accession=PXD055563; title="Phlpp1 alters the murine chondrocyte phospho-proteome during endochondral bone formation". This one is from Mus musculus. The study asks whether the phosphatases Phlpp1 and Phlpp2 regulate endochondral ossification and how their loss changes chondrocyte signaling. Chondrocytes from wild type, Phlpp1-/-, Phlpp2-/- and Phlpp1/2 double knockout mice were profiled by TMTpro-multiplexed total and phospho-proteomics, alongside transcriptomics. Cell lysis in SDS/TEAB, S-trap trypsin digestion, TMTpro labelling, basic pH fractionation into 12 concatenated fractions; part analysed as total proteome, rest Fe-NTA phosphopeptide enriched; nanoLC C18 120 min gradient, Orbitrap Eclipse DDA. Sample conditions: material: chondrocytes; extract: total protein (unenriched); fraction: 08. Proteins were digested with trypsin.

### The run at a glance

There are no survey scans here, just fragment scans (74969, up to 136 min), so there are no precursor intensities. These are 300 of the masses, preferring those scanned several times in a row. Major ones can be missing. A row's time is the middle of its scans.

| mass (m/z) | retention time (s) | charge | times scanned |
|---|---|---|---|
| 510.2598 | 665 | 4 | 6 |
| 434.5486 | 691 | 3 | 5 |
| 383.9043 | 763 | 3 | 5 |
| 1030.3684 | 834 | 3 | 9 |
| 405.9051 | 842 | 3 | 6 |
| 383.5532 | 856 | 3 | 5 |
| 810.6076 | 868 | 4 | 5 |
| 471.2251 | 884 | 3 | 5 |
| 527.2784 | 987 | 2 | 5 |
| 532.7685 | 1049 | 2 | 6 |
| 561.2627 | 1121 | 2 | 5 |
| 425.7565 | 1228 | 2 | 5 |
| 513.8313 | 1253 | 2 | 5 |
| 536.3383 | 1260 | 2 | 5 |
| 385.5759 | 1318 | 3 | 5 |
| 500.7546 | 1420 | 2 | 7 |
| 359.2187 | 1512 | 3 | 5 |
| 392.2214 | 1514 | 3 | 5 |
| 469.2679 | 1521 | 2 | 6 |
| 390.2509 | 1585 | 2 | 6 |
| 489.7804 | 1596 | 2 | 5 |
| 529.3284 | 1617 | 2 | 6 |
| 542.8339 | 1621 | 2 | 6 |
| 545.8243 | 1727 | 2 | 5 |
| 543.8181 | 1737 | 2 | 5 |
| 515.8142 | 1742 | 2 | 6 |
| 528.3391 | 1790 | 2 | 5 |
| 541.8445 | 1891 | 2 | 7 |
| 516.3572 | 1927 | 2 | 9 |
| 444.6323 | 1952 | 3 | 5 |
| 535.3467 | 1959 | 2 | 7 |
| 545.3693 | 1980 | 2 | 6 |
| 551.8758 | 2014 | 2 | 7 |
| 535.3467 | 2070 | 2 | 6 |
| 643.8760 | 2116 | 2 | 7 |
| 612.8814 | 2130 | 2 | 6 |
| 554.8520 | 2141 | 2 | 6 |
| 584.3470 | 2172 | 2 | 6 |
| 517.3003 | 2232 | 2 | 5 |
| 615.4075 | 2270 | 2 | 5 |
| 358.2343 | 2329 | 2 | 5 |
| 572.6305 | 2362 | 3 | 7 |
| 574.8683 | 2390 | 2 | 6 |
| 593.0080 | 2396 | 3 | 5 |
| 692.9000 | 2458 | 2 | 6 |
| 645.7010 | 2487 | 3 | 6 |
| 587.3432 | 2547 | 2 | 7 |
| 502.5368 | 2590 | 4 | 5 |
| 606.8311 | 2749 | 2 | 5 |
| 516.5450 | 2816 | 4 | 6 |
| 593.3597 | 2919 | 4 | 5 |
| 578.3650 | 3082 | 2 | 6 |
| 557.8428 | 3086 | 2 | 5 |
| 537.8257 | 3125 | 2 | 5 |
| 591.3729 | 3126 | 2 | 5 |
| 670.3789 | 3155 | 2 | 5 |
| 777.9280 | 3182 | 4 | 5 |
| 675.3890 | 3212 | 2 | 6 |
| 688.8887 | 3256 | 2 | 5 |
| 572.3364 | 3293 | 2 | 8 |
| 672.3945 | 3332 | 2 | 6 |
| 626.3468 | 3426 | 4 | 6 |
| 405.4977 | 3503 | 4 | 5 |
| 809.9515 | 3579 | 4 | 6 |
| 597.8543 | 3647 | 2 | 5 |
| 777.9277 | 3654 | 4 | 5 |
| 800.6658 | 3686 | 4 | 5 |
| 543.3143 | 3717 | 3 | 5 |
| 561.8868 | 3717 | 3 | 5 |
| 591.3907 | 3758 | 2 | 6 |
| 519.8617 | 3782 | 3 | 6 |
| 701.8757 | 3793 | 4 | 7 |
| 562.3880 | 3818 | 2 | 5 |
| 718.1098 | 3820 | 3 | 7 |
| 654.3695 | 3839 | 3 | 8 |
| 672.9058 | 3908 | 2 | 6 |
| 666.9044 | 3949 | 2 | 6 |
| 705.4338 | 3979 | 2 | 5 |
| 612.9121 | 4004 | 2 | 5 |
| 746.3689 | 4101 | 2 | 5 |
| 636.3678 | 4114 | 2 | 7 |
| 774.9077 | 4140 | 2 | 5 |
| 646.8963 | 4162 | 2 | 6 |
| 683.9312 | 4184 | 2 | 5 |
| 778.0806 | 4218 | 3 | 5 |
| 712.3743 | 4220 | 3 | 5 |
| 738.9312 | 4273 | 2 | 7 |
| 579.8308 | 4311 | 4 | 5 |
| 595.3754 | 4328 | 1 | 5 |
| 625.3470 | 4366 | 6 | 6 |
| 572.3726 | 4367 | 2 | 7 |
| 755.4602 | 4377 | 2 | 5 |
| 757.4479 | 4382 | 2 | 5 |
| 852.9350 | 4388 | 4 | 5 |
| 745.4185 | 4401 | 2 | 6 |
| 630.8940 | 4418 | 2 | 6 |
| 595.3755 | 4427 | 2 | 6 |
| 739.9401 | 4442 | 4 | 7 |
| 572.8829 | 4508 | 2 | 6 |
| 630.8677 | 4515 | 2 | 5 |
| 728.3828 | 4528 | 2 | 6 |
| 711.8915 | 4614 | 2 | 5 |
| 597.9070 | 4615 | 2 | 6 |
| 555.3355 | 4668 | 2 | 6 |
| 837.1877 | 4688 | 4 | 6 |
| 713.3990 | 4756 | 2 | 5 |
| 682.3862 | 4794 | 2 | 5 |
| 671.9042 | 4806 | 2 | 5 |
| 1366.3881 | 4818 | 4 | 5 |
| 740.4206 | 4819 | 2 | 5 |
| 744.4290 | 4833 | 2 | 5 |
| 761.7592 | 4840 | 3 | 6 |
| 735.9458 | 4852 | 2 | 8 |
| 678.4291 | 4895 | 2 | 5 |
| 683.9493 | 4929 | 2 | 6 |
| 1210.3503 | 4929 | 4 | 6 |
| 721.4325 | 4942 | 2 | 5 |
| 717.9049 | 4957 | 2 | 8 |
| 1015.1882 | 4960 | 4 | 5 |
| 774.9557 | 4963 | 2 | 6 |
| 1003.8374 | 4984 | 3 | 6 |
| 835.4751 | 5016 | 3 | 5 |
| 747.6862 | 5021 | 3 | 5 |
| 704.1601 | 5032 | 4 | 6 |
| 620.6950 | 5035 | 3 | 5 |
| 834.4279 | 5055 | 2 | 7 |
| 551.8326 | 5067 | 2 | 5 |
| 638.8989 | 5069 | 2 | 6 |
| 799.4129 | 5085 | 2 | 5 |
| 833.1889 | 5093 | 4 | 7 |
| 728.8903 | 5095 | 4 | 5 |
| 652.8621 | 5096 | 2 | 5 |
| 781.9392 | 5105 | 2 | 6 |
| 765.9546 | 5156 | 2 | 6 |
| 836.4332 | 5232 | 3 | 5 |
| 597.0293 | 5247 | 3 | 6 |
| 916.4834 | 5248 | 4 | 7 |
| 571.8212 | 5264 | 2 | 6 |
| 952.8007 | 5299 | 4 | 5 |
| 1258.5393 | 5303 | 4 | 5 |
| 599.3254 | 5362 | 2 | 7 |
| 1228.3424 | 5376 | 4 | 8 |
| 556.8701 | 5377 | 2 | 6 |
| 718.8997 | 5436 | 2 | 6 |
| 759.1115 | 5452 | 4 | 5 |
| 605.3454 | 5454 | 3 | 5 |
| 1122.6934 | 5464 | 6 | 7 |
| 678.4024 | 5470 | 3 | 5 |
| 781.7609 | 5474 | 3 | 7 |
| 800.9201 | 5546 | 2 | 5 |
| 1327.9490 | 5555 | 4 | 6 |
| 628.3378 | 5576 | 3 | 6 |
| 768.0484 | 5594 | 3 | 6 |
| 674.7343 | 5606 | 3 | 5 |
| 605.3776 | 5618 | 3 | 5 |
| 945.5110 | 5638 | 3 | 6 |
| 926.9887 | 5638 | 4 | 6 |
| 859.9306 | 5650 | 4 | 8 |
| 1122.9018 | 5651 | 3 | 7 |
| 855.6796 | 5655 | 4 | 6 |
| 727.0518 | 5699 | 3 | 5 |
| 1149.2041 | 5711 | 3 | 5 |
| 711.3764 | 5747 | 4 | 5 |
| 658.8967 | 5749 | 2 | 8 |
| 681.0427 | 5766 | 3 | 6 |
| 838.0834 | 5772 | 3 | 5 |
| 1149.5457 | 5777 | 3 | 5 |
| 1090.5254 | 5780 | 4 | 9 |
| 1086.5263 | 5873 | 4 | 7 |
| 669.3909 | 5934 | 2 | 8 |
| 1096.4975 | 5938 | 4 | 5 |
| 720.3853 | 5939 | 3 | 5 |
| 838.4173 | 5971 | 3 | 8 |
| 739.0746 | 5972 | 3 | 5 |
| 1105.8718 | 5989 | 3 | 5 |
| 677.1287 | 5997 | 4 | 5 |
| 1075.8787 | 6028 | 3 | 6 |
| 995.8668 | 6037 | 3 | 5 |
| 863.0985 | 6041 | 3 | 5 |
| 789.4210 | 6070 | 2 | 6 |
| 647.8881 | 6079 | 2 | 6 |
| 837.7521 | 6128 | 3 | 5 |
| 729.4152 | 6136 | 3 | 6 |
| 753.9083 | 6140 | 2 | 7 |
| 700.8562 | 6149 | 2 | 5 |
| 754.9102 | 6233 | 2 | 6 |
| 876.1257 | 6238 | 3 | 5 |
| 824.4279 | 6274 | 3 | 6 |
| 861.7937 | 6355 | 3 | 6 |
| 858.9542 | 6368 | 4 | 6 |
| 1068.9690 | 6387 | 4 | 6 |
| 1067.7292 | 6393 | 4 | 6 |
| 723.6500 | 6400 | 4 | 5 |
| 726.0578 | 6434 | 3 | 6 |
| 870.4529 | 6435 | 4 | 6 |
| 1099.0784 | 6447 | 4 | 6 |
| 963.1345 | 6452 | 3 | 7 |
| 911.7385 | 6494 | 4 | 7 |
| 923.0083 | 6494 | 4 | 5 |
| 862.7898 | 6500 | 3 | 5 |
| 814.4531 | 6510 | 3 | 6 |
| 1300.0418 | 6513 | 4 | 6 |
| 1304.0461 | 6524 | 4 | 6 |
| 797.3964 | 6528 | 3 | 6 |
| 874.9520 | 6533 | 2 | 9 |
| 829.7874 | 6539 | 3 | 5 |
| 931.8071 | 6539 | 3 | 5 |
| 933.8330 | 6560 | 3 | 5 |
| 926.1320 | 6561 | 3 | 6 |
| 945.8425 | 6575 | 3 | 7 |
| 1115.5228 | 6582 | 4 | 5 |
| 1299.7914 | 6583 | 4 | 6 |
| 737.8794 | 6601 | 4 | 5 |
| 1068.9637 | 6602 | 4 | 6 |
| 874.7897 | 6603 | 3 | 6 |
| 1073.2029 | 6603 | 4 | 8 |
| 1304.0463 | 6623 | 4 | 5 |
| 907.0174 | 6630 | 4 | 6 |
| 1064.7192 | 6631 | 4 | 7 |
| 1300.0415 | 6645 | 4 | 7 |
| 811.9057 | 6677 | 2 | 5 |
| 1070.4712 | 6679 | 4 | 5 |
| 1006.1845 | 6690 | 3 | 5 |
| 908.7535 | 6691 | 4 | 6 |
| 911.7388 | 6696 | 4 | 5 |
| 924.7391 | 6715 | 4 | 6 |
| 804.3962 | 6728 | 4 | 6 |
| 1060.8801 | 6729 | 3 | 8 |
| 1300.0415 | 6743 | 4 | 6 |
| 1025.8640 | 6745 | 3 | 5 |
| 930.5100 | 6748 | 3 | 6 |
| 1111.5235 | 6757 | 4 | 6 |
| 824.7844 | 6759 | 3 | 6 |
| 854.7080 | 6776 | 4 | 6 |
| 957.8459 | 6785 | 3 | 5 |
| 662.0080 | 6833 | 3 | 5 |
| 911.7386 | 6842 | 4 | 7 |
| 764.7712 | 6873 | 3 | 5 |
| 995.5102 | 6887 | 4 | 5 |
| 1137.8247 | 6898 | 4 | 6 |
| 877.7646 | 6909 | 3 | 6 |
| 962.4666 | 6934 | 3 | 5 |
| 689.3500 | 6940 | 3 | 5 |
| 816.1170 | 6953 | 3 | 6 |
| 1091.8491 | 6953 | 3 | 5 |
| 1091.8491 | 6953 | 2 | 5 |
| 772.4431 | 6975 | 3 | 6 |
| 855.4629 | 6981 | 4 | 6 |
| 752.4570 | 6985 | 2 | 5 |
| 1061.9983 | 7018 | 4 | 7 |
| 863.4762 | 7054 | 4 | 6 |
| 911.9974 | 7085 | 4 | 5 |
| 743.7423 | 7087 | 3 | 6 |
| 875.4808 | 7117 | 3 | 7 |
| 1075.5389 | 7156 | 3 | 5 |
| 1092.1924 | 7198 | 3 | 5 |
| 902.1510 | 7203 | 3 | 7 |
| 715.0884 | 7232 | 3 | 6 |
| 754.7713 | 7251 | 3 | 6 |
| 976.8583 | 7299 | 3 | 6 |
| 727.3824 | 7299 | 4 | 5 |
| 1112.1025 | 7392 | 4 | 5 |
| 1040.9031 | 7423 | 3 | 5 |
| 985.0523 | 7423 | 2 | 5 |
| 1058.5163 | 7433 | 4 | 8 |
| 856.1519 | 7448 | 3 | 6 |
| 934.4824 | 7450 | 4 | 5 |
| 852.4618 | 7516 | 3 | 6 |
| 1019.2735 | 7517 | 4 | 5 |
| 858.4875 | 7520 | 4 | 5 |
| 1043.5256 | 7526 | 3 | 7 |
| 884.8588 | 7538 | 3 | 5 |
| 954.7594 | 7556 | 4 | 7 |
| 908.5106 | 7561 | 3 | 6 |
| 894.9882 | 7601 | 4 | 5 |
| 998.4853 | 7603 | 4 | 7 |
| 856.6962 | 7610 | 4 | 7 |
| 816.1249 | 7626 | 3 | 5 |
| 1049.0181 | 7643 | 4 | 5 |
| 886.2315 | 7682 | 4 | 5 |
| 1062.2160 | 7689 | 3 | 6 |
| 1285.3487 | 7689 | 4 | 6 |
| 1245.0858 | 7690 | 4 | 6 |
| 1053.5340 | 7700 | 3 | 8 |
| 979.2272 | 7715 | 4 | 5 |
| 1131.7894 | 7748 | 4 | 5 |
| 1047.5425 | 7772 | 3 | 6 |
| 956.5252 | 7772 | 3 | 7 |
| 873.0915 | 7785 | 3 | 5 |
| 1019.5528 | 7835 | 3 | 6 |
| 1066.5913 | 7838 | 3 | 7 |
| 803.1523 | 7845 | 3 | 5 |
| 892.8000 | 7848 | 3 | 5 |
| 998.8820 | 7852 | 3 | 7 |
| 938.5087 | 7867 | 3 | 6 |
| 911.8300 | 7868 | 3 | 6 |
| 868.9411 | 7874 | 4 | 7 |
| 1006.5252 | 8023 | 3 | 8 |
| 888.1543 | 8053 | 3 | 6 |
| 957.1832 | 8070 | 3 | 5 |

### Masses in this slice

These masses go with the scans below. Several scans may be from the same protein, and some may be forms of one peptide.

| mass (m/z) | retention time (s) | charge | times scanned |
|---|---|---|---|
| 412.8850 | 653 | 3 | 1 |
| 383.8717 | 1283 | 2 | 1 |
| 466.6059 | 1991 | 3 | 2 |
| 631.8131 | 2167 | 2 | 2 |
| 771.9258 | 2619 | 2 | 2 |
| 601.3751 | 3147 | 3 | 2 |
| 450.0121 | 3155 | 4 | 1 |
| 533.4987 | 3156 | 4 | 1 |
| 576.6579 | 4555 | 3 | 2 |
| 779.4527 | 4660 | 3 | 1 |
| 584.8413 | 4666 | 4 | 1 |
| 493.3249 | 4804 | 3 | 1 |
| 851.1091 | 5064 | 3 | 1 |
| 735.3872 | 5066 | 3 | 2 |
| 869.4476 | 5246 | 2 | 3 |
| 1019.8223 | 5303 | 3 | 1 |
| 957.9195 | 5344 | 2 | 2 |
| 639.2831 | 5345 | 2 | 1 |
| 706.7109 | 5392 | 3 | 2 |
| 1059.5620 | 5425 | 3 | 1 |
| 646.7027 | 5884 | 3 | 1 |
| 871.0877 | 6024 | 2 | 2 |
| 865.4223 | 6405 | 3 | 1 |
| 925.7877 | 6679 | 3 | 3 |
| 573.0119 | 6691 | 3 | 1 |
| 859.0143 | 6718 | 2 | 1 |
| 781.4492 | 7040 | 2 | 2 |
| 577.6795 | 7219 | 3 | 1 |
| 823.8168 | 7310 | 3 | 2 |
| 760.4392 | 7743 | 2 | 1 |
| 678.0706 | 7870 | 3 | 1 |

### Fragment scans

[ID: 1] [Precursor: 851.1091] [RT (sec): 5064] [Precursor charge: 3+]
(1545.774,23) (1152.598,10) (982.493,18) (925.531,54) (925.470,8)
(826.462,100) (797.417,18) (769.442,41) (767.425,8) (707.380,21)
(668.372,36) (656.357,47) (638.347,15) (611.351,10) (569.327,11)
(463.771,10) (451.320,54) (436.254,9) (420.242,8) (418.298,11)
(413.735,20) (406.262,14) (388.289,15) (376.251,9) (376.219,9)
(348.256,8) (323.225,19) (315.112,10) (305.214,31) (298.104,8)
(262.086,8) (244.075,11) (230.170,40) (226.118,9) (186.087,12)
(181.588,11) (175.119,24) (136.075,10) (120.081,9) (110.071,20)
Top hit: [+304.2071]-TYSIGVC[+57.0215]TAAAGLGQEGC[+57.0215]K[+304.2071]
Estimated probability: 0.99
Alternatives: none
Source protein: Cation-independent mannose-6-phosphate receptor (Igf2r, Q07113)
Fragment ions:
ion	m/z
y1	451.320
y2	611.351
y3	668.372
y4	797.417
y5	925.470
y6	982.493
y8	1152.598
b1	406.262
b2	569.327
b3	656.357
b4	769.442
b5	826.462
b6	925.531
b3-H2O	638.347
int. GQ	186.087
int. C[+57.0215]T-H2O	244.075
int. C[+57.0215]T	262.086
immonium Y	136.075
tag ion	305.214

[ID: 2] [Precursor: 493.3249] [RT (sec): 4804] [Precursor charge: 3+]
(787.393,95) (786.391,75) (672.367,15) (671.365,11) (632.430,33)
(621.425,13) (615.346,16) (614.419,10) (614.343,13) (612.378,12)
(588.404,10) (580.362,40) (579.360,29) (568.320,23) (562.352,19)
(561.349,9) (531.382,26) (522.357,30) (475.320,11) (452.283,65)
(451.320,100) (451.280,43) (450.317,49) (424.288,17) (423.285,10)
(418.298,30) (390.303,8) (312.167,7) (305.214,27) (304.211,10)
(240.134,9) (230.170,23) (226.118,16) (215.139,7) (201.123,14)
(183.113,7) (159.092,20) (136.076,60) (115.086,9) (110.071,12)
Top hit: [+304.2071]-LITPQVAK[+304.2071]
Estimated probability: 0.99
Alternatives: none
Source protein: Protein PAT1 homolog 1 (Patl1, Q3TC46)
Fragment ions:
ion	m/z
y1	451.320
y2	522.357
y3	621.425
b1	418.298
b2	531.382
b3	632.430
b3-H2O	614.419
a1	390.303
tag ion	305.214

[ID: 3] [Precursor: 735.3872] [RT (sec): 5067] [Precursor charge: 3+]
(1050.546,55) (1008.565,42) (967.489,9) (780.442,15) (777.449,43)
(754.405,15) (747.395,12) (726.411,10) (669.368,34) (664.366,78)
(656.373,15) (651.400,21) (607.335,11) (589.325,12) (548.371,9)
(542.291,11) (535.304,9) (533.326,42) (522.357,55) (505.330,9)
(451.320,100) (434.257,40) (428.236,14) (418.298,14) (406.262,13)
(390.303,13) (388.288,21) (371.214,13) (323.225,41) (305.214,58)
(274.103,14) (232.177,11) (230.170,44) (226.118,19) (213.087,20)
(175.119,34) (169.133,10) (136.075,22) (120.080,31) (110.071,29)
Top hit: [+304.2071]-EVMLTGDLGGM[+15.9949]EEAK[+304.2071]
Estimated probability: 0.99
Alternatives: none
Source protein: Fibronectin type III domain-containing protein 3B (Fndc3b, Q6NWW9)
Fragment ions:
ion	m/z
y1	451.320
y2	522.357
y3	651.400
y4	780.442
b1	434.257
b2	533.326
b3	664.366
b4	777.449
b7	1050.546
a1	406.262
a2	505.330
int. TGD	274.103
tag ion	305.214

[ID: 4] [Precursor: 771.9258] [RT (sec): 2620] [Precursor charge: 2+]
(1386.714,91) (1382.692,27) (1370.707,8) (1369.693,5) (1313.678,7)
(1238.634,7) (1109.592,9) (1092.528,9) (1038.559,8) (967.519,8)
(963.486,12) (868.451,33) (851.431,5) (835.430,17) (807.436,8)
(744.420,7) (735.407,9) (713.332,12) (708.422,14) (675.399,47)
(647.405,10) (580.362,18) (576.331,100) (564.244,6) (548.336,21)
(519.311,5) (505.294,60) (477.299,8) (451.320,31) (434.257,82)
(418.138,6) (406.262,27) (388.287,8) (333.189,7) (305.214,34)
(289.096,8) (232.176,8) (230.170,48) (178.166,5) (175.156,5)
Top hit: [+304.2071]-EAAVC[+57.0215]QEK[+304.2071]
Estimated probability: 0.99
Alternatives: none
Source protein: Cation-independent mannose-6-phosphate receptor (Igf2r, Q07113)
Fragment ions:
ion	m/z
y1	451.320
y2	580.362
y3	708.422
y4	868.451
y5	967.519
y6	1038.559
y7	1109.592
b1	434.257
b2	505.294
b3	576.331
b4	675.399
b5	835.430
b6	963.486
b7	1092.528
y4-NH3	851.431
a1	406.262
a2	477.299
a3	548.336
a4	647.405
a5	807.436
int. C[+57.0215]Q	289.096
int. C[+57.0215]QE	418.138
tag ion	305.214

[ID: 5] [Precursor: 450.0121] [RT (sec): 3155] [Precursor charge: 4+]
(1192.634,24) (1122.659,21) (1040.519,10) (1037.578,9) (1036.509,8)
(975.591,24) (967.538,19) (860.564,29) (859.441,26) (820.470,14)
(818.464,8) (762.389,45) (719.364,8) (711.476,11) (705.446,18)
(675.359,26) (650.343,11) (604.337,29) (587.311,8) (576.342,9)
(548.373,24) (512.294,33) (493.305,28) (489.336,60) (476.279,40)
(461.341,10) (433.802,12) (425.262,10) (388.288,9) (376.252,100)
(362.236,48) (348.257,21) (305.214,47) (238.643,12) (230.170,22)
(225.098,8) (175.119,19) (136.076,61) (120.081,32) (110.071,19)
Top hit: [+304.2071]-GNQAFDVGRPK[+304.2071]
Estimated probability: 0.99
Alternatives: none
Source protein: Cation-independent mannose-6-phosphate receptor (Igf2r, Q07113)
Fragment ions:
ion	m/z
y2	548.373
y5	860.564
y6	975.591
y7	1122.659
b1	362.236
b2	476.279
b3	604.337
b3-NH3	587.311
a3	576.342
immonium F	120.081
tag ion	305.214
Likely interfering peptide: [+304.2071]-AIPSYSHLR/3 at m/z 449.93, with y1 175.119, y3 425.262, b2 489.336, y4 512.294, y5 675.359, y6 762.389, y7 859.441

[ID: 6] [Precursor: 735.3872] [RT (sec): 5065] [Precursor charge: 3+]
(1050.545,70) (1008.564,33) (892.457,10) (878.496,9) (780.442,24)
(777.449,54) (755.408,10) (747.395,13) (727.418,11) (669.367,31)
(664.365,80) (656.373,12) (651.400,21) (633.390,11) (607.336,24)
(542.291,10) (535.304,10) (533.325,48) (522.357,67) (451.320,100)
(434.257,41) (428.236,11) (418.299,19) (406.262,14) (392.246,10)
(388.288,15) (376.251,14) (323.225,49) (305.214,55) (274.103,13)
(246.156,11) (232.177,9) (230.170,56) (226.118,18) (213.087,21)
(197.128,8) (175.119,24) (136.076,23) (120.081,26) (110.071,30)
The same precursor as scan 3 and at about the same time. Recurring here: scan 3's b2, b3, b4, b7, y1, y2, y3 and y4.
Top hit: [+304.2071]-EVMLTGDLGGM[+15.9949]EEAK[+304.2071]
Estimated probability: 0.99
Alternatives: none
Source protein: Fibronectin type III domain-containing protein 3B (Fndc3b, Q6NWW9)
Fragment ions:
ion	m/z
y1	451.320
y2	522.357
y3	651.400
y4	780.442
b1	434.257
b2	533.325
b3	664.365
b4	777.449
b5	878.496
b7	1050.545
y3-H2O	633.390
a1	406.262
int. TGD	274.103
tag ion	305.214

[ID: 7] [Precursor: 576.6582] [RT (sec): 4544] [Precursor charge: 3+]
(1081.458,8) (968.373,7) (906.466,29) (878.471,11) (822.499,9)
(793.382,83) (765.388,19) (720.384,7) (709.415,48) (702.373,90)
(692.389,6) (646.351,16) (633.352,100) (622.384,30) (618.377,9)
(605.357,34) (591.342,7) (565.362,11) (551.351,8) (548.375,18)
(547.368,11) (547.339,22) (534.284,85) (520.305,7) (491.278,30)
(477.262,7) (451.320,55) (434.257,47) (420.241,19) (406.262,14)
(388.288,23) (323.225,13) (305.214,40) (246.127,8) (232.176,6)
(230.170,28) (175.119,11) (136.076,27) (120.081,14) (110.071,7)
Top hit: [+304.2071]-DGGVC[+57.0215]LLSGNK[+304.2071]
Estimated probability: 0.99
Alternatives: none
Source protein: Cation-independent mannose-6-phosphate receptor (Igf2r, Q07113)
Fragment ions:
ion	m/z
y1	451.320
y2	565.362
y3	622.384
y4	709.415
y5	822.499
b1	420.241
b2	477.262
b3	534.284
b4	633.352
b5	793.382
b6	906.466
y3-NH3	605.357
y4-NH3	692.389
y10-NH3++	646.351
a5	765.388
a6	878.471
tag ion	305.214

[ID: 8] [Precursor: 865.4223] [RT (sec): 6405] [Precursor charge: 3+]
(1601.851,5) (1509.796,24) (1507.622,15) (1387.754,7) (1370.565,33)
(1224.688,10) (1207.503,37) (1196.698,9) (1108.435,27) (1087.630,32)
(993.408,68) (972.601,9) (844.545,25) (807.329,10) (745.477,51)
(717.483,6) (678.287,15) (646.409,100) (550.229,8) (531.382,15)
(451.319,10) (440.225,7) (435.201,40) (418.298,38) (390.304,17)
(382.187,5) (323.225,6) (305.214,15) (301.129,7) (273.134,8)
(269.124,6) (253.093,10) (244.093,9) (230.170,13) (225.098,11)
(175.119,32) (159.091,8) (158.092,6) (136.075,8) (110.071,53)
Top hit: [+304.2071]-IIDVVQDHYVDWEQDMER
Estimated probability: 0.99
Alternatives: none
Source protein: LEM domain-containing protein 2 (Lemd2, Q6DVA0)
Fragment ions:
ion	m/z
y1	175.119
y3	435.201
y4	550.229
y5	678.287
y6	807.329
y7	993.408
y8	1108.435
y9	1207.503
y10	1370.565
y11	1507.622
b1	418.298
b2	531.382
b3	646.409
b4	745.477
b5	844.545
b6	972.601
b7	1087.630
b8	1224.688
b9	1387.754
b11	1601.851
y1-NH3	158.092
a1	390.304
a4	717.483
a8	1196.698
int. DH-CO	225.098
int. QD	244.093
int. DH	253.093
int. HY-CO	273.134
int. HY	301.129
immonium H	110.071
immonium Y	136.075
immonium W	159.091
tag ion	305.214

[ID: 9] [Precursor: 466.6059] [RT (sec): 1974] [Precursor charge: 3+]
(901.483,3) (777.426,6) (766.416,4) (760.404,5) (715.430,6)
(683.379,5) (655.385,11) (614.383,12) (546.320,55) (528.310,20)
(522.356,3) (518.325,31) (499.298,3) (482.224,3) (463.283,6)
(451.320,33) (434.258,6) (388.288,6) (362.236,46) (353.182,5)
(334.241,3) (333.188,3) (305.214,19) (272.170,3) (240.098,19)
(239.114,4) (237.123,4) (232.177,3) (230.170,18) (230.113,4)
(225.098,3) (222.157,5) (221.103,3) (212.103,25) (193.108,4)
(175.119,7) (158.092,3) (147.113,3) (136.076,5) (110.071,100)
Top hit: [+304.2071]-GPSHTYK[+304.2071]
Estimated probability: 0.95
Alternatives: none
Source protein: Fibronectin type III domain-containing protein 3B (Fndc3b, Q6NWW9)
Fragment ions:
ion	m/z
y1	451.320
y2	614.383
y3	715.430
b1	362.236
b3	546.320
b4	683.379
b3-H2O	528.310
b4-H2O++	333.188
b5-H2O	766.416
a1	334.241
a3	518.325
a4	655.385
int. HT-H2O	221.103
int. SH	225.098
int. HT	239.114
immonium H	110.071
immonium Y	136.076
tag ion	305.214

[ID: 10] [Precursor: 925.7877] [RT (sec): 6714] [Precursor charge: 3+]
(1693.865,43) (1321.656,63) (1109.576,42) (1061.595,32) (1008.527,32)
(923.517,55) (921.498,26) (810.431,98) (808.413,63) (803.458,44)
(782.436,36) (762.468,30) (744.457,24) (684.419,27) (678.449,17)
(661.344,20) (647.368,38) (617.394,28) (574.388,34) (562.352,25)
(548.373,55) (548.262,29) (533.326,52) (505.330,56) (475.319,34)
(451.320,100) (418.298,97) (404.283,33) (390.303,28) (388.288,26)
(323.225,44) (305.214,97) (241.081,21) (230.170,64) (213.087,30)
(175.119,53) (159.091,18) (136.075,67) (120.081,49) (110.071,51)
Top hit: [+304.2071]-LN[+0.9840]GGYLVDDSDPDTSLFINVC[+57.0215]R
Estimated probability: 0.99
Alternatives: none
Source protein: Cation-independent mannose-6-phosphate receptor (Igf2r, Q07113)
Fragment ions:
ion	m/z
y1	175.119
y4	548.262
y5	661.344
y6	808.413
y7	921.498
y8	1008.527
y9	1109.576
y11	1321.656
b1	418.298
b2	533.326
b4	647.368
b5	810.431
b6	923.517
a1	390.303
a2	505.330
a3	562.352
a5	782.436
int. DP	213.087
immonium F	120.081
immonium Y	136.075
tag ion	305.214

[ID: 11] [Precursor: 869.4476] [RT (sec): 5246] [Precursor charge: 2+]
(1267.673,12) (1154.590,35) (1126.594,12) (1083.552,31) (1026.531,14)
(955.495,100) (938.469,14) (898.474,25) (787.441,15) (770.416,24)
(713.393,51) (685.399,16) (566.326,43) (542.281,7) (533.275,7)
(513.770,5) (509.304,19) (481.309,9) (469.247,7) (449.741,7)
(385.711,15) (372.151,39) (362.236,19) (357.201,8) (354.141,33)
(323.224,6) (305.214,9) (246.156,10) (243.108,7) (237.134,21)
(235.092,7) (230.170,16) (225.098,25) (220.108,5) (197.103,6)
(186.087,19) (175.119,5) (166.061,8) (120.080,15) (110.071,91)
Top hit: [+304.2071]-GFGFGQGAGALVHSE
Estimated probability: 0.99
Alternatives: none
Source protein: Cysteine and glycine-rich protein 1 (Csrp1, P97315)
Fragment ions:
ion	m/z
y2	235.092
y3	372.151
b1	362.236
b2	509.304
b3	566.326
b4	713.393
b5	770.416
b6	898.474
b7	955.495
b8	1026.531
b9	1083.552
b10	1154.590
b11	1267.673
y3-H2O	354.141
b7-NH3	938.469
a2	481.309
a4	685.399
a10	1126.594
int. GQ	186.087
int. HS-CO	197.103
int. HS	225.098
int. VH	237.134
int. GQG	243.108
immonium H	110.071
immonium F	120.080
tag ion	305.214

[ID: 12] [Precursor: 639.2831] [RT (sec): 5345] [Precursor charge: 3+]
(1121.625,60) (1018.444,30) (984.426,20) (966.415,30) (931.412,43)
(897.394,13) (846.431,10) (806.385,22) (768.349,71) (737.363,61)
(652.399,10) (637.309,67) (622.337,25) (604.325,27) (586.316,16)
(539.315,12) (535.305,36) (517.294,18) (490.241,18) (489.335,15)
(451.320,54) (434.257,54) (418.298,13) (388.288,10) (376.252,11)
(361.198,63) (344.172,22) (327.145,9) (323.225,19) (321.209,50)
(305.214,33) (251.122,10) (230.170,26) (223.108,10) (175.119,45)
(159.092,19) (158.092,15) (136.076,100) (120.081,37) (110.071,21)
Top hit: [+304.2071]-ETSDC[+57.0215]SYMFEWR at M+1
Estimated probability: 0.99
Alternatives: none
Source protein: Cation-independent mannose-6-phosphate receptor (Igf2r, Q07113)
Fragment ions:
ion	m/z
y1	175.119
y2	361.198
y3	490.241
y4	637.309
y5	768.349
y6	931.412
y7	1018.444
b1	434.257
b2	535.305
b3	622.337
b4	737.363
b5	897.394
b6	984.426
y1-NH3	158.092
y2-NH3	344.172
b2-H2O	517.294
b3-H2O	604.325
b6-H2O	966.415
immonium F	120.081
immonium Y	136.076
immonium W	159.092
tag ion	305.214

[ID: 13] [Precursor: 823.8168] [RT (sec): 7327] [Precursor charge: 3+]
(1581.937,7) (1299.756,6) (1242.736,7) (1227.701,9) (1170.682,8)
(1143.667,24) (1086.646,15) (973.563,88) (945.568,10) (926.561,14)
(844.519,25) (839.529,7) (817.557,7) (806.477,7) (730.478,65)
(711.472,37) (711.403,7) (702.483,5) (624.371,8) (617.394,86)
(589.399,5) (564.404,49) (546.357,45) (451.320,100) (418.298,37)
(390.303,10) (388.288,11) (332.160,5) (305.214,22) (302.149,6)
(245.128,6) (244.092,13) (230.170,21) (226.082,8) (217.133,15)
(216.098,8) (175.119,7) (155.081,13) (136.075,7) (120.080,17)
Top hit: [+304.2071]-IQAINEIGVGPFSQFIK[+304.2071]
Estimated probability: 0.99
Alternatives: none
Source protein: Fibronectin type III domain-containing protein 3B (Fndc3b, Q6NWW9)
Fragment ions:
ion	m/z
y1	451.320
y2	564.404
y3	711.472
y4	839.529
y5	926.561
y7	1170.682
y8	1227.701
b1	418.298
b2	546.357
b3	617.394
b4	730.478
b5	844.519
b6	973.563
b7	1086.646
b8	1143.667
b9	1242.736
b10	1299.756
a1	390.303
a3	589.399
a4	702.483
a6	945.568
int. GP	155.081
int. SQ	216.098
int. PF-CO	217.133
int. NE-H2O	226.082
int. NE	244.092
int. PF	245.128
int. GPF	302.149
int. PFS	332.160
immonium F	120.080
tag ion	305.214

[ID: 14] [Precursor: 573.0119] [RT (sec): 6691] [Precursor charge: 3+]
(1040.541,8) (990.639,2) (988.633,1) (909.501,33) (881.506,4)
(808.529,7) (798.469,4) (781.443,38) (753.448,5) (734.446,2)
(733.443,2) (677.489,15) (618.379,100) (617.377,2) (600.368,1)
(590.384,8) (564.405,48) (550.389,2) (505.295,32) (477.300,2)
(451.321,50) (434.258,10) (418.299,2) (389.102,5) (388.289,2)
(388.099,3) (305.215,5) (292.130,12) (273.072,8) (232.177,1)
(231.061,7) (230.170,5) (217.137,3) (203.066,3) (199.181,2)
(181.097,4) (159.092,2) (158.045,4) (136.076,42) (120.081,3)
Top hit: [+304.2071]-EALYQMLLK[+304.2071]
Estimated probability: 0.99
Alternatives: none
Source protein: Tumor necrosis factor receptor superfamily member 10B (Tnfrsf10b, Q9QZM4)
Fragment ions:
ion	m/z
y1	451.321
y2	564.405
y3	677.489
y4	808.529
b1	434.258
b2	505.295
b3	618.379
b4	781.443
b5	909.501
b6	1040.541
b3-H2O	600.368
a2	477.300
a3	590.384
a4	753.448
a5	881.506
int. YQ	292.130
immonium Y	136.076
tag ion	305.215

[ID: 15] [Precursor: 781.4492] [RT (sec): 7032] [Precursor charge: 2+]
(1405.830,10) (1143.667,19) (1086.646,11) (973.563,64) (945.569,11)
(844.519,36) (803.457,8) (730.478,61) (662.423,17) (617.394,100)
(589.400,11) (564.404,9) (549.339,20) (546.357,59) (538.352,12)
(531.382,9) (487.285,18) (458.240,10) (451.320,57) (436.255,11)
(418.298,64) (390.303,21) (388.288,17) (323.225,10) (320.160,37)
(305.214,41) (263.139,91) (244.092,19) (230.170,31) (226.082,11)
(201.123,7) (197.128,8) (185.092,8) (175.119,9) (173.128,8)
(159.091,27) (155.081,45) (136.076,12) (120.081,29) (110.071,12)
Compared with scan 13, this peptide measures about 907.54 Da lighter. Recurring here: scan 13's b1, b2, b3, b4, b5, b6, b7 and b8. Shifted by that mass: that scan's y7 to 263.139 (y2 here), y8 to 320.160 (y3 here).
Top hit: [+304.2071]-IQAINEIGVGPF
Estimated probability: 0.99
Alternatives: none
Source protein: Fibronectin type III domain-containing protein 3B (Fndc3b, Q6NWW9)
Fragment ions:
ion	m/z
y2	263.139
y3	320.160
b1	418.298
b2	546.357
b3	617.394
b4	730.478
b5	844.519
b6	973.563
b7	1086.646
b8	1143.667
a1	390.303
a3	589.400
a6	945.569
int. GP	155.081
int. NE-H2O	226.082
int. NE	244.092
immonium F	120.081
tag ion	305.214

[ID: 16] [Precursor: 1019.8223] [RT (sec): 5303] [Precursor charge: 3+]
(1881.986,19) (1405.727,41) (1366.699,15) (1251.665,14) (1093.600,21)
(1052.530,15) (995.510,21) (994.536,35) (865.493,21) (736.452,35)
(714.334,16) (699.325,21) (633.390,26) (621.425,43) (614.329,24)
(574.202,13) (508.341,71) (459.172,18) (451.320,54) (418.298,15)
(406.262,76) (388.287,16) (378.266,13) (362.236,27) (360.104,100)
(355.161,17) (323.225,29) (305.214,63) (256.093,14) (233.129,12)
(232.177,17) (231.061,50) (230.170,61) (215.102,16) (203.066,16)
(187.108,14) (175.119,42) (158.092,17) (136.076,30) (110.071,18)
Top hit: [+304.2071]-ALNDGGYGPYSDVSEITTAAGPPGQC[+57.0215]R
Estimated probability: 0.60
Alternatives: none
Source protein: Fibronectin type III domain-containing protein 3B (Fndc3b, Q6NWW9), if the peptide is right
Fragment ions:
ion	m/z
y1	175.119
y6	714.334
b7	995.510
b8	1052.530
y1-NH3	158.092
immonium Y	136.076
tag ion	305.214

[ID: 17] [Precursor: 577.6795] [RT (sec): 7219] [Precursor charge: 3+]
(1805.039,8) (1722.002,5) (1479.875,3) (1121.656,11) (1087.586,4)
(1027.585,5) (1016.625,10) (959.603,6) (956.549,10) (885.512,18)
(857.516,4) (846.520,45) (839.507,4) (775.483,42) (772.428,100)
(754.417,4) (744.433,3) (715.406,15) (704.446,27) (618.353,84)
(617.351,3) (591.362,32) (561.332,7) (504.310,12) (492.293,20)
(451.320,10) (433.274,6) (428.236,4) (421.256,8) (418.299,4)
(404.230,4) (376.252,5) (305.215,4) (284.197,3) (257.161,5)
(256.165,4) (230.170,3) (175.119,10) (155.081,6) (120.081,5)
Top hit: [+304.2071]-AGAGGPGLAALVAFVR
Estimated probability: 0.99
Alternatives: none
Source protein: Methylthioribose-1-phosphate isomerase (Mri1, Q9CQT1)
Fragment ions:
ion	m/z
y1	175.119
y3	421.256
y4	492.293
y5	591.362
y6	704.446
y7	775.483
y8	846.520
y9	959.603
y10	1016.625
b1	376.252
b2	433.274
b3	504.310
b4	561.332
b5	618.353
b6	715.406
b7	772.428
b8	885.512
b9	956.549
b10	1027.585
y2-NH3	257.161
y3-NH3	404.230
b7-H2O	754.417
a7	744.433
a8	857.516
int. GP	155.081
int. LAA	256.165
int. ALV	284.197
immonium F	120.081
tag ion	305.215

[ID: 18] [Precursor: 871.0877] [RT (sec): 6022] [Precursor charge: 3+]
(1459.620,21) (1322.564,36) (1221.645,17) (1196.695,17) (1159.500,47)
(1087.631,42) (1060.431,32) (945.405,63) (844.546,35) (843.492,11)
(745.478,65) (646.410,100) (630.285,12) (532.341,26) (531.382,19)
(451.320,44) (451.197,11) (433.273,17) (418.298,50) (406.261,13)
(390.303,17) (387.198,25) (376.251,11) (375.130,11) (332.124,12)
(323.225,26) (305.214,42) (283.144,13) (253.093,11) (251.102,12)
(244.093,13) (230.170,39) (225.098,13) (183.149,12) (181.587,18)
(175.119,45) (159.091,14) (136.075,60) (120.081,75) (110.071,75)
Top hit: [+304.2071]-IIDVVQDHYVDWEQDM[+15.9949]ER at M+1
Estimated probability: 0.85
Alternatives: none
Source protein: LEM domain-containing protein 2 (Lemd2, Q6DVA0)
Fragment ions:
ion	m/z
y1	175.119
y3	451.197
b1	418.298
b2	531.382
b3	646.410
b4	745.478
b5	844.546
b7	1087.631
y3-CH4SO	387.198
y5-CH4SO	630.285
y7-CH4SO	945.405
y8-CH4SO	1060.431
y9-CH4SO	1159.500
y10-CH4SO	1322.564
y11-CH4SO	1459.620
a1	390.303
int. DH-CO	225.098
int. QD	244.093
int. DH	253.093
immonium H	110.071
immonium Y	136.075
immonium W	159.091
tag ion	305.214

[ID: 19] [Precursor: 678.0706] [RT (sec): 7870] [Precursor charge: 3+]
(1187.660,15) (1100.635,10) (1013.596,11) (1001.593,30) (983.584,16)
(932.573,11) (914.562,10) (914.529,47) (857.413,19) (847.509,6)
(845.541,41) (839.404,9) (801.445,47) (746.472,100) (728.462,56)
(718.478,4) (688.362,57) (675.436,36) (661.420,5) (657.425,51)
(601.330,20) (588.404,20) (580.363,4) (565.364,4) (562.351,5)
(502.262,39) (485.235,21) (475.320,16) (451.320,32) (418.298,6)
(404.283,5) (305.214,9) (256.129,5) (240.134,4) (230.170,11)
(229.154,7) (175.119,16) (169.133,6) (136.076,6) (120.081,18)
Top hit: [+304.2071]-GLLSAVSSVLLSVPTER
Estimated probability: 0.99
Alternatives: none
Source protein: Telomere length regulation protein TEL2 homolog (Telo2, Q9DC40)
Fragment ions:
ion	m/z
y1	175.119
y4	502.262
y5	601.330
y6	688.362
y7	801.445
y8	914.529
y9	1013.596
y10	1100.635
y11	1187.660
b2	475.320
b3	588.404
b4	675.436
b5	746.472
b6	845.541
b7	932.573
y4-NH3	485.235
b4-H2O	657.425
b5-H2O	728.462
b7-H2O	914.562
b8-H2O	1001.593
a5	718.478
tag ion	305.214

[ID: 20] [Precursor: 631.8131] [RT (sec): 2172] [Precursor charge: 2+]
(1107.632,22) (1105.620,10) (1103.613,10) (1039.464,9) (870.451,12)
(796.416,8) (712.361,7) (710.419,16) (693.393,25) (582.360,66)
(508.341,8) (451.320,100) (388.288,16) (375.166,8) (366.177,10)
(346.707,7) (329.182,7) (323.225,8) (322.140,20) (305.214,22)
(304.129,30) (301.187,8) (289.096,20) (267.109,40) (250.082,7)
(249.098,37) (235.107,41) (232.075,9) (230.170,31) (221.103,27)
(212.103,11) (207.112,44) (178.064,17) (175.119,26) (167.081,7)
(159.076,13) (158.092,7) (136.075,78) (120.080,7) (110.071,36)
Top hit: YASAC[+57.0215]QMK[+304.2071]
Estimated probability: 0.99
Alternatives: none
Source protein: Cation-independent mannose-6-phosphate receptor (Igf2r, Q07113)
Fragment ions:
ion	m/z
y1	451.320
y2	582.360
y3	710.419
y4	870.451
b2	235.107
b3	322.140
y3-NH3	693.393
b3-H2O	304.129
b4-H2O	375.166
a2	207.112
int. AS	159.076
int. AC[+57.0215]	232.075
int. C[+57.0215]Q	289.096
immonium Y	136.075
tag ion	305.214

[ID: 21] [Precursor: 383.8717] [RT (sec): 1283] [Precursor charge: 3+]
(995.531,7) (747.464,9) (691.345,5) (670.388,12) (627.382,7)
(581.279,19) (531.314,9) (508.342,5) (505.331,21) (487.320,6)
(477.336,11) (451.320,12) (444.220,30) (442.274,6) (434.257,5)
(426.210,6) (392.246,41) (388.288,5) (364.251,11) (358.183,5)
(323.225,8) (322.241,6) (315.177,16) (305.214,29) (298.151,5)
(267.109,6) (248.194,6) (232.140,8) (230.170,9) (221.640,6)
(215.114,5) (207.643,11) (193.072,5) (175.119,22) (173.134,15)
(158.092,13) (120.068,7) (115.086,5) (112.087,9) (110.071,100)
Top hit: [+304.2071]-SLHEM[+15.9949]GR
Estimated probability: 0.95
Alternatives: none
Source protein: Methylthioribose-1-phosphate isomerase (Mri1, Q9CQT1)
Fragment ions:
ion	m/z
y1	175.119
y2	232.140
b1	392.246
b2	505.331
y1-NH3	158.092
y2-NH3	215.114
y3-CH4SO	315.177
y4-CH4SO	444.220
y5-CH4SO	581.279
b2-H2O	487.320
a1	364.251
a2	477.336
int. HE	267.109
immonium H	110.071
immonium R-NH3	112.087
tag ion	305.214

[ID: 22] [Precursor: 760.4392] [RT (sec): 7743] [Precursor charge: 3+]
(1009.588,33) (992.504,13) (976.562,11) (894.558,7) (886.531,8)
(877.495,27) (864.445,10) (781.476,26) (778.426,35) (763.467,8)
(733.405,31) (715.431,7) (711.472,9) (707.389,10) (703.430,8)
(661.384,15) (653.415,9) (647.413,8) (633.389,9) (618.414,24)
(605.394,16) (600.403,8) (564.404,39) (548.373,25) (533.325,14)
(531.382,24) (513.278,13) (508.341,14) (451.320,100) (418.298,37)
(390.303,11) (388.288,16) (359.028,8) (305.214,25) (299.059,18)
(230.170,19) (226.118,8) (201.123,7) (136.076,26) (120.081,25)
Top hit: no confident match

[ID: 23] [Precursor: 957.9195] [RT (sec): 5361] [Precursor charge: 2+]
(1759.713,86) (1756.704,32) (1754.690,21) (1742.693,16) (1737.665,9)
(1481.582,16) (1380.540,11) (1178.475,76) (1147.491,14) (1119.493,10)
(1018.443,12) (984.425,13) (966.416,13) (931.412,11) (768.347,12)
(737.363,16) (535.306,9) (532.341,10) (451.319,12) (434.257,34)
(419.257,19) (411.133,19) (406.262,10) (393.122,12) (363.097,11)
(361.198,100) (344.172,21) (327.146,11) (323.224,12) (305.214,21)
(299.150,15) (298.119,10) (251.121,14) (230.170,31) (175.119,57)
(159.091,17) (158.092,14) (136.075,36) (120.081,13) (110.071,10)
Top hit: [+304.2071]-ETSDC[+57.0215]SYMFEWR
Estimated probability: 0.99
Alternatives: none
Source protein: Cation-independent mannose-6-phosphate receptor (Igf2r, Q07113)
Fragment ions:
ion	m/z
y1	175.119
y2	361.198
y5	768.347
y6	931.412
y7	1018.443
y8	1178.475
y10	1380.540
y11	1481.582
b1	434.257
b2	535.306
b4	737.363
b6	984.425
b7	1147.491
y1-NH3	158.092
y2-NH3	344.172
b6-H2O	966.416
a1	406.262
a7	1119.493
int. SDC[+57.0215]	363.097
int. C[+57.0215]SY-H2O	393.122
int. C[+57.0215]SY	411.133
immonium F	120.081
immonium Y	136.075
immonium W	159.091
tag ion	305.214

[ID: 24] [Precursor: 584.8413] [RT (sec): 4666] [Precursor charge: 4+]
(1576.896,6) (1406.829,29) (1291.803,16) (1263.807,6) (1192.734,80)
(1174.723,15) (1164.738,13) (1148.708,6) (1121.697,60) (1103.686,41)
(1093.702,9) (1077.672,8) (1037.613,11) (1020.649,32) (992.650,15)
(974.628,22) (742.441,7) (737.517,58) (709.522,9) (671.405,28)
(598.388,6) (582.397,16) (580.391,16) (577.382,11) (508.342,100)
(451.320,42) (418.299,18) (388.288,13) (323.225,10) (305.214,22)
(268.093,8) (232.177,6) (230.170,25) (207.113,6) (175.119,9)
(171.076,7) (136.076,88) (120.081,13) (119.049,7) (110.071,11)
Top hit: [+304.2071]-K[+304.2071]PWTAVDTSAYGK[+304.2071]
Estimated probability: 0.99
Alternatives: none
Source protein: Cation-independent mannose-6-phosphate receptor (Igf2r, Q07113)
Fragment ions:
ion	m/z
y1	451.320
y2	508.342
y3	671.405
y4	742.441
b1	737.517
b3	1020.649
b4	1121.697
b5	1192.734
b6	1291.803
b7	1406.829
b4-H2O	1103.686
b5-H2O	1174.723
b9-H2O	1576.896
a1	709.522
a3	992.650
a4	1093.702
a5	1164.738
a6	1263.807
immonium Y	136.076
tag ion	305.214

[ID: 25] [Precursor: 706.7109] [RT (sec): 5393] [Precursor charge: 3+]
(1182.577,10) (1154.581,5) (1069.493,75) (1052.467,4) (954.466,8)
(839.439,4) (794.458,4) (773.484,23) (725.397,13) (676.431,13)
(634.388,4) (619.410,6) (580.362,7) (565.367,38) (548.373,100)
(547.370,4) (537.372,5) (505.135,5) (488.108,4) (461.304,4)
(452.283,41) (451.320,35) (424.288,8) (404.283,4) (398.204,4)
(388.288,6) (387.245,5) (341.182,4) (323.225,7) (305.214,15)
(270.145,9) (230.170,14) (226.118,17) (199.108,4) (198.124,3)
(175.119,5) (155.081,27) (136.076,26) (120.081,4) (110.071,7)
Top hit: [+304.2071]-FIC[+57.0215]NDDIYPGAPK[+304.2071]
Estimated probability: 0.99
Alternatives: none
Source protein: Cation-independent mannose-6-phosphate receptor (Igf2r, Q07113)
Fragment ions:
ion	m/z
y1	451.320
y2	548.373
y3	619.410
y4	676.431
y5	773.484
y5++	387.245
b1	452.283
b2	565.367
b3	725.397
b4	839.439
b5	954.466
b6	1069.493
b7	1182.577
b6-NH3	1052.467
a1	424.288
a2	537.372
a7	1154.581
int. PG	155.081
int. PGA	226.118
int. C[+57.0215]NDD	505.135
immonium F	120.081
immonium Y	136.076
tag ion	305.214

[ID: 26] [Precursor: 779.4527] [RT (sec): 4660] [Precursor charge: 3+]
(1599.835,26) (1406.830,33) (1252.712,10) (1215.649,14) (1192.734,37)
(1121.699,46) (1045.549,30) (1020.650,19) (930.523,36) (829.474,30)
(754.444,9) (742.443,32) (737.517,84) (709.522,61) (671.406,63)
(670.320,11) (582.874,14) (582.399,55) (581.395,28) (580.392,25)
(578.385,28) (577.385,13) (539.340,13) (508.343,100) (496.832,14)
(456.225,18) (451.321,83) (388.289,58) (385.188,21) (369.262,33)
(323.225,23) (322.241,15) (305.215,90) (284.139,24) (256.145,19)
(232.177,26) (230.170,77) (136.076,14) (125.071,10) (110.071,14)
The same neutral mass as scan 24, in a different charge state and at about the same time. Recurring here: scan 24's b3, b4, b5, b7, y1, y2, y3 and y4.
Top hit: [+304.2071]-K[+304.2071]PWTAVDTSAYGK[+304.2071]
Estimated probability: 0.99
Alternatives: none
Source protein: Cation-independent mannose-6-phosphate receptor (Igf2r, Q07113)
Fragment ions:
ion	m/z
y1	451.321
y2	508.343
y3	671.406
y4	742.443
y5	829.474
y6	930.523
y7	1045.549
y9	1215.649
y12	1599.835
b1	737.517
b1++	369.262
b3	1020.650
b4	1121.699
b5	1192.734
b7	1406.830
b8++	754.444
a1	709.522
int. PW-CO	256.145
int. PW	284.139
int. PWT	385.188
int. PWTA	456.225
int. PWTAVD	670.320
immonium Y	136.076
tag ion	305.215

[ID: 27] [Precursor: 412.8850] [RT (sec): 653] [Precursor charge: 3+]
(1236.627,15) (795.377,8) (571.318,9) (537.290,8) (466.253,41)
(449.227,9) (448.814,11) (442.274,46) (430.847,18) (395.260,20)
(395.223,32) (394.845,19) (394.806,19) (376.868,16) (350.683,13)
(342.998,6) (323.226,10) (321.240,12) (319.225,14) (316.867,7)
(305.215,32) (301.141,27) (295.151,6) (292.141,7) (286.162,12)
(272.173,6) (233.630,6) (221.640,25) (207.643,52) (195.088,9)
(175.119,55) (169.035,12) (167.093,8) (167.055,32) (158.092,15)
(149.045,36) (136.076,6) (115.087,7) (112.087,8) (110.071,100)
Top hit: [+304.2071]-HEEAPGHR
Estimated probability: 0.98
Alternatives: none
Source protein: Cysteine and glycine-rich protein 1 (Csrp1, P97315)
Fragment ions:
ion	m/z
y1	175.119
y4	466.253
y4++	233.630
y5	537.290
y7	795.377
b1	442.274
b1++	221.640
b2	571.318
b2++	286.162
b3++	350.683
y1-NH3	158.092
y2-NH3	295.151
y4-NH3	449.227
int. GH-CO	167.093
int. GH	195.088
int. PGH	292.141
immonium H	110.071
immonium R-NH3	112.087
tag ion	305.215

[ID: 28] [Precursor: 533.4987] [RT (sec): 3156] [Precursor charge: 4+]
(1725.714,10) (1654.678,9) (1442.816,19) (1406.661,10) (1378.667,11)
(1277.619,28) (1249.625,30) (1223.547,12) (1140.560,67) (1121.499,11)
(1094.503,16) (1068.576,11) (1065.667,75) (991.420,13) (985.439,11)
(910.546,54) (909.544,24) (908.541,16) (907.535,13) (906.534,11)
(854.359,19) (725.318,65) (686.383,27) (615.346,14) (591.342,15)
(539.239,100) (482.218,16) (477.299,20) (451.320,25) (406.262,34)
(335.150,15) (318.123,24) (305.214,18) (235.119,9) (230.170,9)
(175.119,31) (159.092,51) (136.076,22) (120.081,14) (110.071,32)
Top hit: [+304.2071]-TANYDRDHEWGFC[+57.0215]R
Estimated probability: 0.99
Alternatives: none
Source protein: Cation-independent mannose-6-phosphate receptor (Igf2r, Q07113)
Fragment ions:
ion	m/z
y1	175.119
y2	335.150
y3	482.218
y4	539.239
y5	725.318
y6	854.359
y7	991.420
y12	1654.678
y13	1725.714
b1	406.262
b2	477.299
b3	591.342
b7	1140.560
b8	1277.619
b9	1406.661
y2-NH3	318.123
a8	1249.625
a9	1378.667
immonium H	110.071
immonium F	120.081
immonium Y	136.076
immonium W	159.092
tag ion	305.214

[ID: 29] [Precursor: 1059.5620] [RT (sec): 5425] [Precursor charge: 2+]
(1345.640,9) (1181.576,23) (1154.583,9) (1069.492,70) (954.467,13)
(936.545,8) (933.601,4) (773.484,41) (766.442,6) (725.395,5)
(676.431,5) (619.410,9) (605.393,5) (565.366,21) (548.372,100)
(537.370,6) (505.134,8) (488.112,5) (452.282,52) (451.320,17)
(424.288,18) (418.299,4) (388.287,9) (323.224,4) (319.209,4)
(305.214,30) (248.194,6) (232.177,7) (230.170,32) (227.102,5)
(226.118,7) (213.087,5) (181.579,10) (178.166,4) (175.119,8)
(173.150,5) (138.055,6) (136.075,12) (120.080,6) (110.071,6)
The same neutral mass as scan 25, at another charge. Shared peaks include scan 25's b3, b5, b6, y1, y2, y3, y4 and y5.
Top hit: [+304.2071]-FIC[+57.0215]NDDIYPGAPK[+304.2071]
Estimated probability: 0.99
Alternatives: none
Source protein: Cation-independent mannose-6-phosphate receptor (Igf2r, Q07113)
Fragment ions:
ion	m/z
y1	451.320
y2	548.372
y3	619.410
y4	676.431
y5	773.484
y6	936.545
b1	452.282
b2	565.366
b3	725.395
b5	954.467
b6	1069.492
b8	1345.640
a1	424.288
a2	537.370
int. PGA	226.118
int. C[+57.0215]NDD	505.134
immonium F	120.080
immonium Y	136.075
tag ion	305.214

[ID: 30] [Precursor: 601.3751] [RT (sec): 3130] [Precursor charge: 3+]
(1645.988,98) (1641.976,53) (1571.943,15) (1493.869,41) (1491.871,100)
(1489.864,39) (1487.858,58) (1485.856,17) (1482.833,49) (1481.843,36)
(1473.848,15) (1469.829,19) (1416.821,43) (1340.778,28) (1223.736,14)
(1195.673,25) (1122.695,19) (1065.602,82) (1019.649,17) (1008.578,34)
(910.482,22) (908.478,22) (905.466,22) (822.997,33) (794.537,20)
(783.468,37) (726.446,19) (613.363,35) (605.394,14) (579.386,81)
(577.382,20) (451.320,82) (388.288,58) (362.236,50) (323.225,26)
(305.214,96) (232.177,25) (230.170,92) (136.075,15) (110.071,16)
Top hit: [+304.2071]-K[+304.2071]GPQGFQK[+304.2071]
Estimated probability: 0.99
Alternatives: none
Source protein: Cation-independent mannose-6-phosphate receptor (Igf2r, Q07113)
Fragment ions:
ion	m/z
y1	451.320
y3	726.446
y4	783.468
y6	1008.578
y7	1065.602
b2	794.537
b4	1019.649
b6	1223.736
tag ion	305.214

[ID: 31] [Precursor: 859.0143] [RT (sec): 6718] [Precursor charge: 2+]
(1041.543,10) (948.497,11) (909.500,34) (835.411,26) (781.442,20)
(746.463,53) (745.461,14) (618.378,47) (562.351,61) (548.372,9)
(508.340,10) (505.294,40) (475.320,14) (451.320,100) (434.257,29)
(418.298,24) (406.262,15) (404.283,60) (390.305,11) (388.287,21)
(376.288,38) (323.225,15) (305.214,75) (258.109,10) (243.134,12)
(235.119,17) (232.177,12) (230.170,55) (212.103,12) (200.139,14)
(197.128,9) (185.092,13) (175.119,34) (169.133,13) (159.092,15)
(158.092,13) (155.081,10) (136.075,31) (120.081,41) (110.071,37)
Same neutral mass as scan 14, at another charge and at about the same time. Shared peaks include that scan's b1, b2, b3, b4, b5 and y1.
Top hit: [+304.2071]-EALYQMLLK[+304.2071]
Estimated probability: 0.98
Alternatives: none
Source protein: Tumor necrosis factor receptor superfamily member 10B (Tnfrsf10b, Q9QZM4)
Fragment ions:
ion	m/z
y1	451.320
b1	434.257
b2	505.294
b3	618.378
b4	781.442
b5	909.500
a1	406.262
immonium Y	136.075
tag ion	305.214

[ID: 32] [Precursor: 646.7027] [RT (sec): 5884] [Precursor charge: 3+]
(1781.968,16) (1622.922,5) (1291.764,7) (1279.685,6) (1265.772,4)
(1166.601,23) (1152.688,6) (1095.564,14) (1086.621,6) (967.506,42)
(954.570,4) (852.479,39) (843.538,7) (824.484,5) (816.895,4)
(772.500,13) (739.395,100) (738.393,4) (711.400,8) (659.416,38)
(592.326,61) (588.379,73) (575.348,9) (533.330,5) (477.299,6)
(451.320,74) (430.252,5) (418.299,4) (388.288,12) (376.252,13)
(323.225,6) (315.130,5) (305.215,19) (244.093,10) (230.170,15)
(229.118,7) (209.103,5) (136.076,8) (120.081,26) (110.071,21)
Top hit: [+304.2071]-ATDFIDQALAHK[+304.2071]
Estimated probability: 0.99
Alternatives: none
Source protein: Dual specificity protein phosphatase 3 (Dusp3, Q9D7X3)
Fragment ions:
ion	m/z
y1	451.320
y2	588.379
y3	659.416
y4	772.500
y5	843.538
y7	1086.621
b1	376.252
b2	477.299
b3	592.326
b4	739.395
b5	852.479
b6	967.506
b7	1095.564
b8	1166.601
b9	1279.685
y6-NH3	954.570
a4	711.400
a5	824.484
int. AH	209.103
int. ID	229.118
int. DQ	244.093
int. DQA	315.130
immonium H	110.071
immonium F	120.081
tag ion	305.215

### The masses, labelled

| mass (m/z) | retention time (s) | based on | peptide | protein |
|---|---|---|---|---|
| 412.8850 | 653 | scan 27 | [+304.2071]-HEEAPGHR | Csrp1 |
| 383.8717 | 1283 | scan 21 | [+304.2071]-SLHEM[+15.9949]GR | Mri1 |
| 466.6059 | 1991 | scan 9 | [+304.2071]-GPSHTYK[+304.2071] | Fndc3b |
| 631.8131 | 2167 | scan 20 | YASAC[+57.0215]QMK[+304.2071] | Igf2r |
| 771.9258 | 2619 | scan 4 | [+304.2071]-EAAVC[+57.0215]QEK[+304.2071] | Igf2r |
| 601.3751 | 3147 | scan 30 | [+304.2071]-K[+304.2071]GPQGFQK[+304.2071] | Igf2r |
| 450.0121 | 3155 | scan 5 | [+304.2071]-GNQAFDVGRPK[+304.2071] | Igf2r |
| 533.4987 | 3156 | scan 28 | [+304.2071]-TANYDRDHEWGFC[+57.0215]R | Igf2r |
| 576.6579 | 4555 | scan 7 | [+304.2071]-DGGVC[+57.0215]LLSGNK[+304.2071] | Igf2r |
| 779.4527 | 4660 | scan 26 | [+304.2071]-K[+304.2071]PWTAVDTSAYGK[+304.2071] | Igf2r |
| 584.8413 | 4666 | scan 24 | [+304.2071]-K[+304.2071]PWTAVDTSAYGK[+304.2071] | Igf2r |
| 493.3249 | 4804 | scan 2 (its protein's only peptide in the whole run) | [+304.2071]-LITPQVAK[+304.2071] | Patl1 (rests on one peptide) |
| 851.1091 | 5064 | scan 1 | [+304.2071]-TYSIGVC[+57.0215]TAAAGLGQEGC[+57.0215]K[+304.2071] | Igf2r |
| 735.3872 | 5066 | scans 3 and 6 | [+304.2071]-EVMLTGDLGGM[+15.9949]EEAK[+304.2071] | Fndc3b |
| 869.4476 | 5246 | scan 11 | [+304.2071]-GFGFGQGAGALVHSE | Csrp1 |
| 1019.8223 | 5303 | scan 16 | [+304.2071]-ALNDGGYGPYSDVSEITTAAGPPGQC[+57.0215]R (uncertain) | Fndc3b, if the peptide is right |
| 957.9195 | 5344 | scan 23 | [+304.2071]-ETSDC[+57.0215]SYMFEWR | Igf2r |
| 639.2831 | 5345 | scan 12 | [+304.2071]-ETSDC[+57.0215]SYMFEWR at M+1 | Igf2r |
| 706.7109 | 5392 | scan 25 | [+304.2071]-FIC[+57.0215]NDDIYPGAPK[+304.2071] | Igf2r |
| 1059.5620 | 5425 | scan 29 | [+304.2071]-FIC[+57.0215]NDDIYPGAPK[+304.2071] | Igf2r |
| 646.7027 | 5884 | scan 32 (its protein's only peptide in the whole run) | [+304.2071]-ATDFIDQALAHK[+304.2071] | Dusp3 (rests on one peptide) |
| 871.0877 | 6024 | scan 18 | [+304.2071]-IIDVVQDHYVDWEQDM[+15.9949]ER at M+1 | Lemd2 |
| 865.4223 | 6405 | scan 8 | [+304.2071]-IIDVVQDHYVDWEQDMER | Lemd2 |
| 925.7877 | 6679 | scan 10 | [+304.2071]-LN[+0.9840]GGYLVDDSDPDTSLFINVC[+57.0215]R | Igf2r |
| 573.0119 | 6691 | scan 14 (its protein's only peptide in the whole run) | [+304.2071]-EALYQMLLK[+304.2071] | Tnfrsf10b (rests on one peptide) |
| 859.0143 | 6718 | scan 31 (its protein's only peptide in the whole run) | [+304.2071]-EALYQMLLK[+304.2071] | Tnfrsf10b (rests on one peptide) |
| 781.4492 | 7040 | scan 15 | [+304.2071]-IQAINEIGVGPF | Fndc3b |
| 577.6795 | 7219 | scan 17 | [+304.2071]-AGAGGPGLAALVAFVR | Mri1 |
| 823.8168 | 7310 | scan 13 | [+304.2071]-IQAINEIGVGPFSQFIK[+304.2071] | Fndc3b |
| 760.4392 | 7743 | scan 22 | unassigned | - |
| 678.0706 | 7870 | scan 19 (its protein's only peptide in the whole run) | [+304.2071]-GLLSAVSSVLLSVPTER | Telo2 (rests on one peptide) |

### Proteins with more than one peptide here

- Scans 1, 4, 5, 7, 10, 12, 20, 23, 24, 25, 26, 28, 29 and 30: 11 peptides of Cation-independent mannose-6-phosphate receptor (Igf2r, Q07113). These scans cover residues 187-208, 234-244, 373-380, 819-826, 1033-1045, 1097-1109, 1279-1286, 1338-1349, 1826-1855 and 1923-1936 of its 2483 residues.
- Scans 3, 6, 9, 13 and 15: 4 peptides of Fibronectin type III domain-containing protein 3B (Fndc3b, Q6NWW9). These scans cover residues 938-954, 1013-1019 and 1157-1171 of its 1207 residues. Scan 16 may belong here too.
- Scans 11 and 27: 2 peptides of Cysteine and glycine-rich protein 1 (Csrp1, P97315). These scans cover residues 92-99 and 179-193 of its 193 residues.
- Scans 17 and 21: 2 peptides of Methylthioribose-1-phosphate isomerase (Mri1, Q9CQT1). These scans cover residues 65-80 and 187-193 of its 369 residues.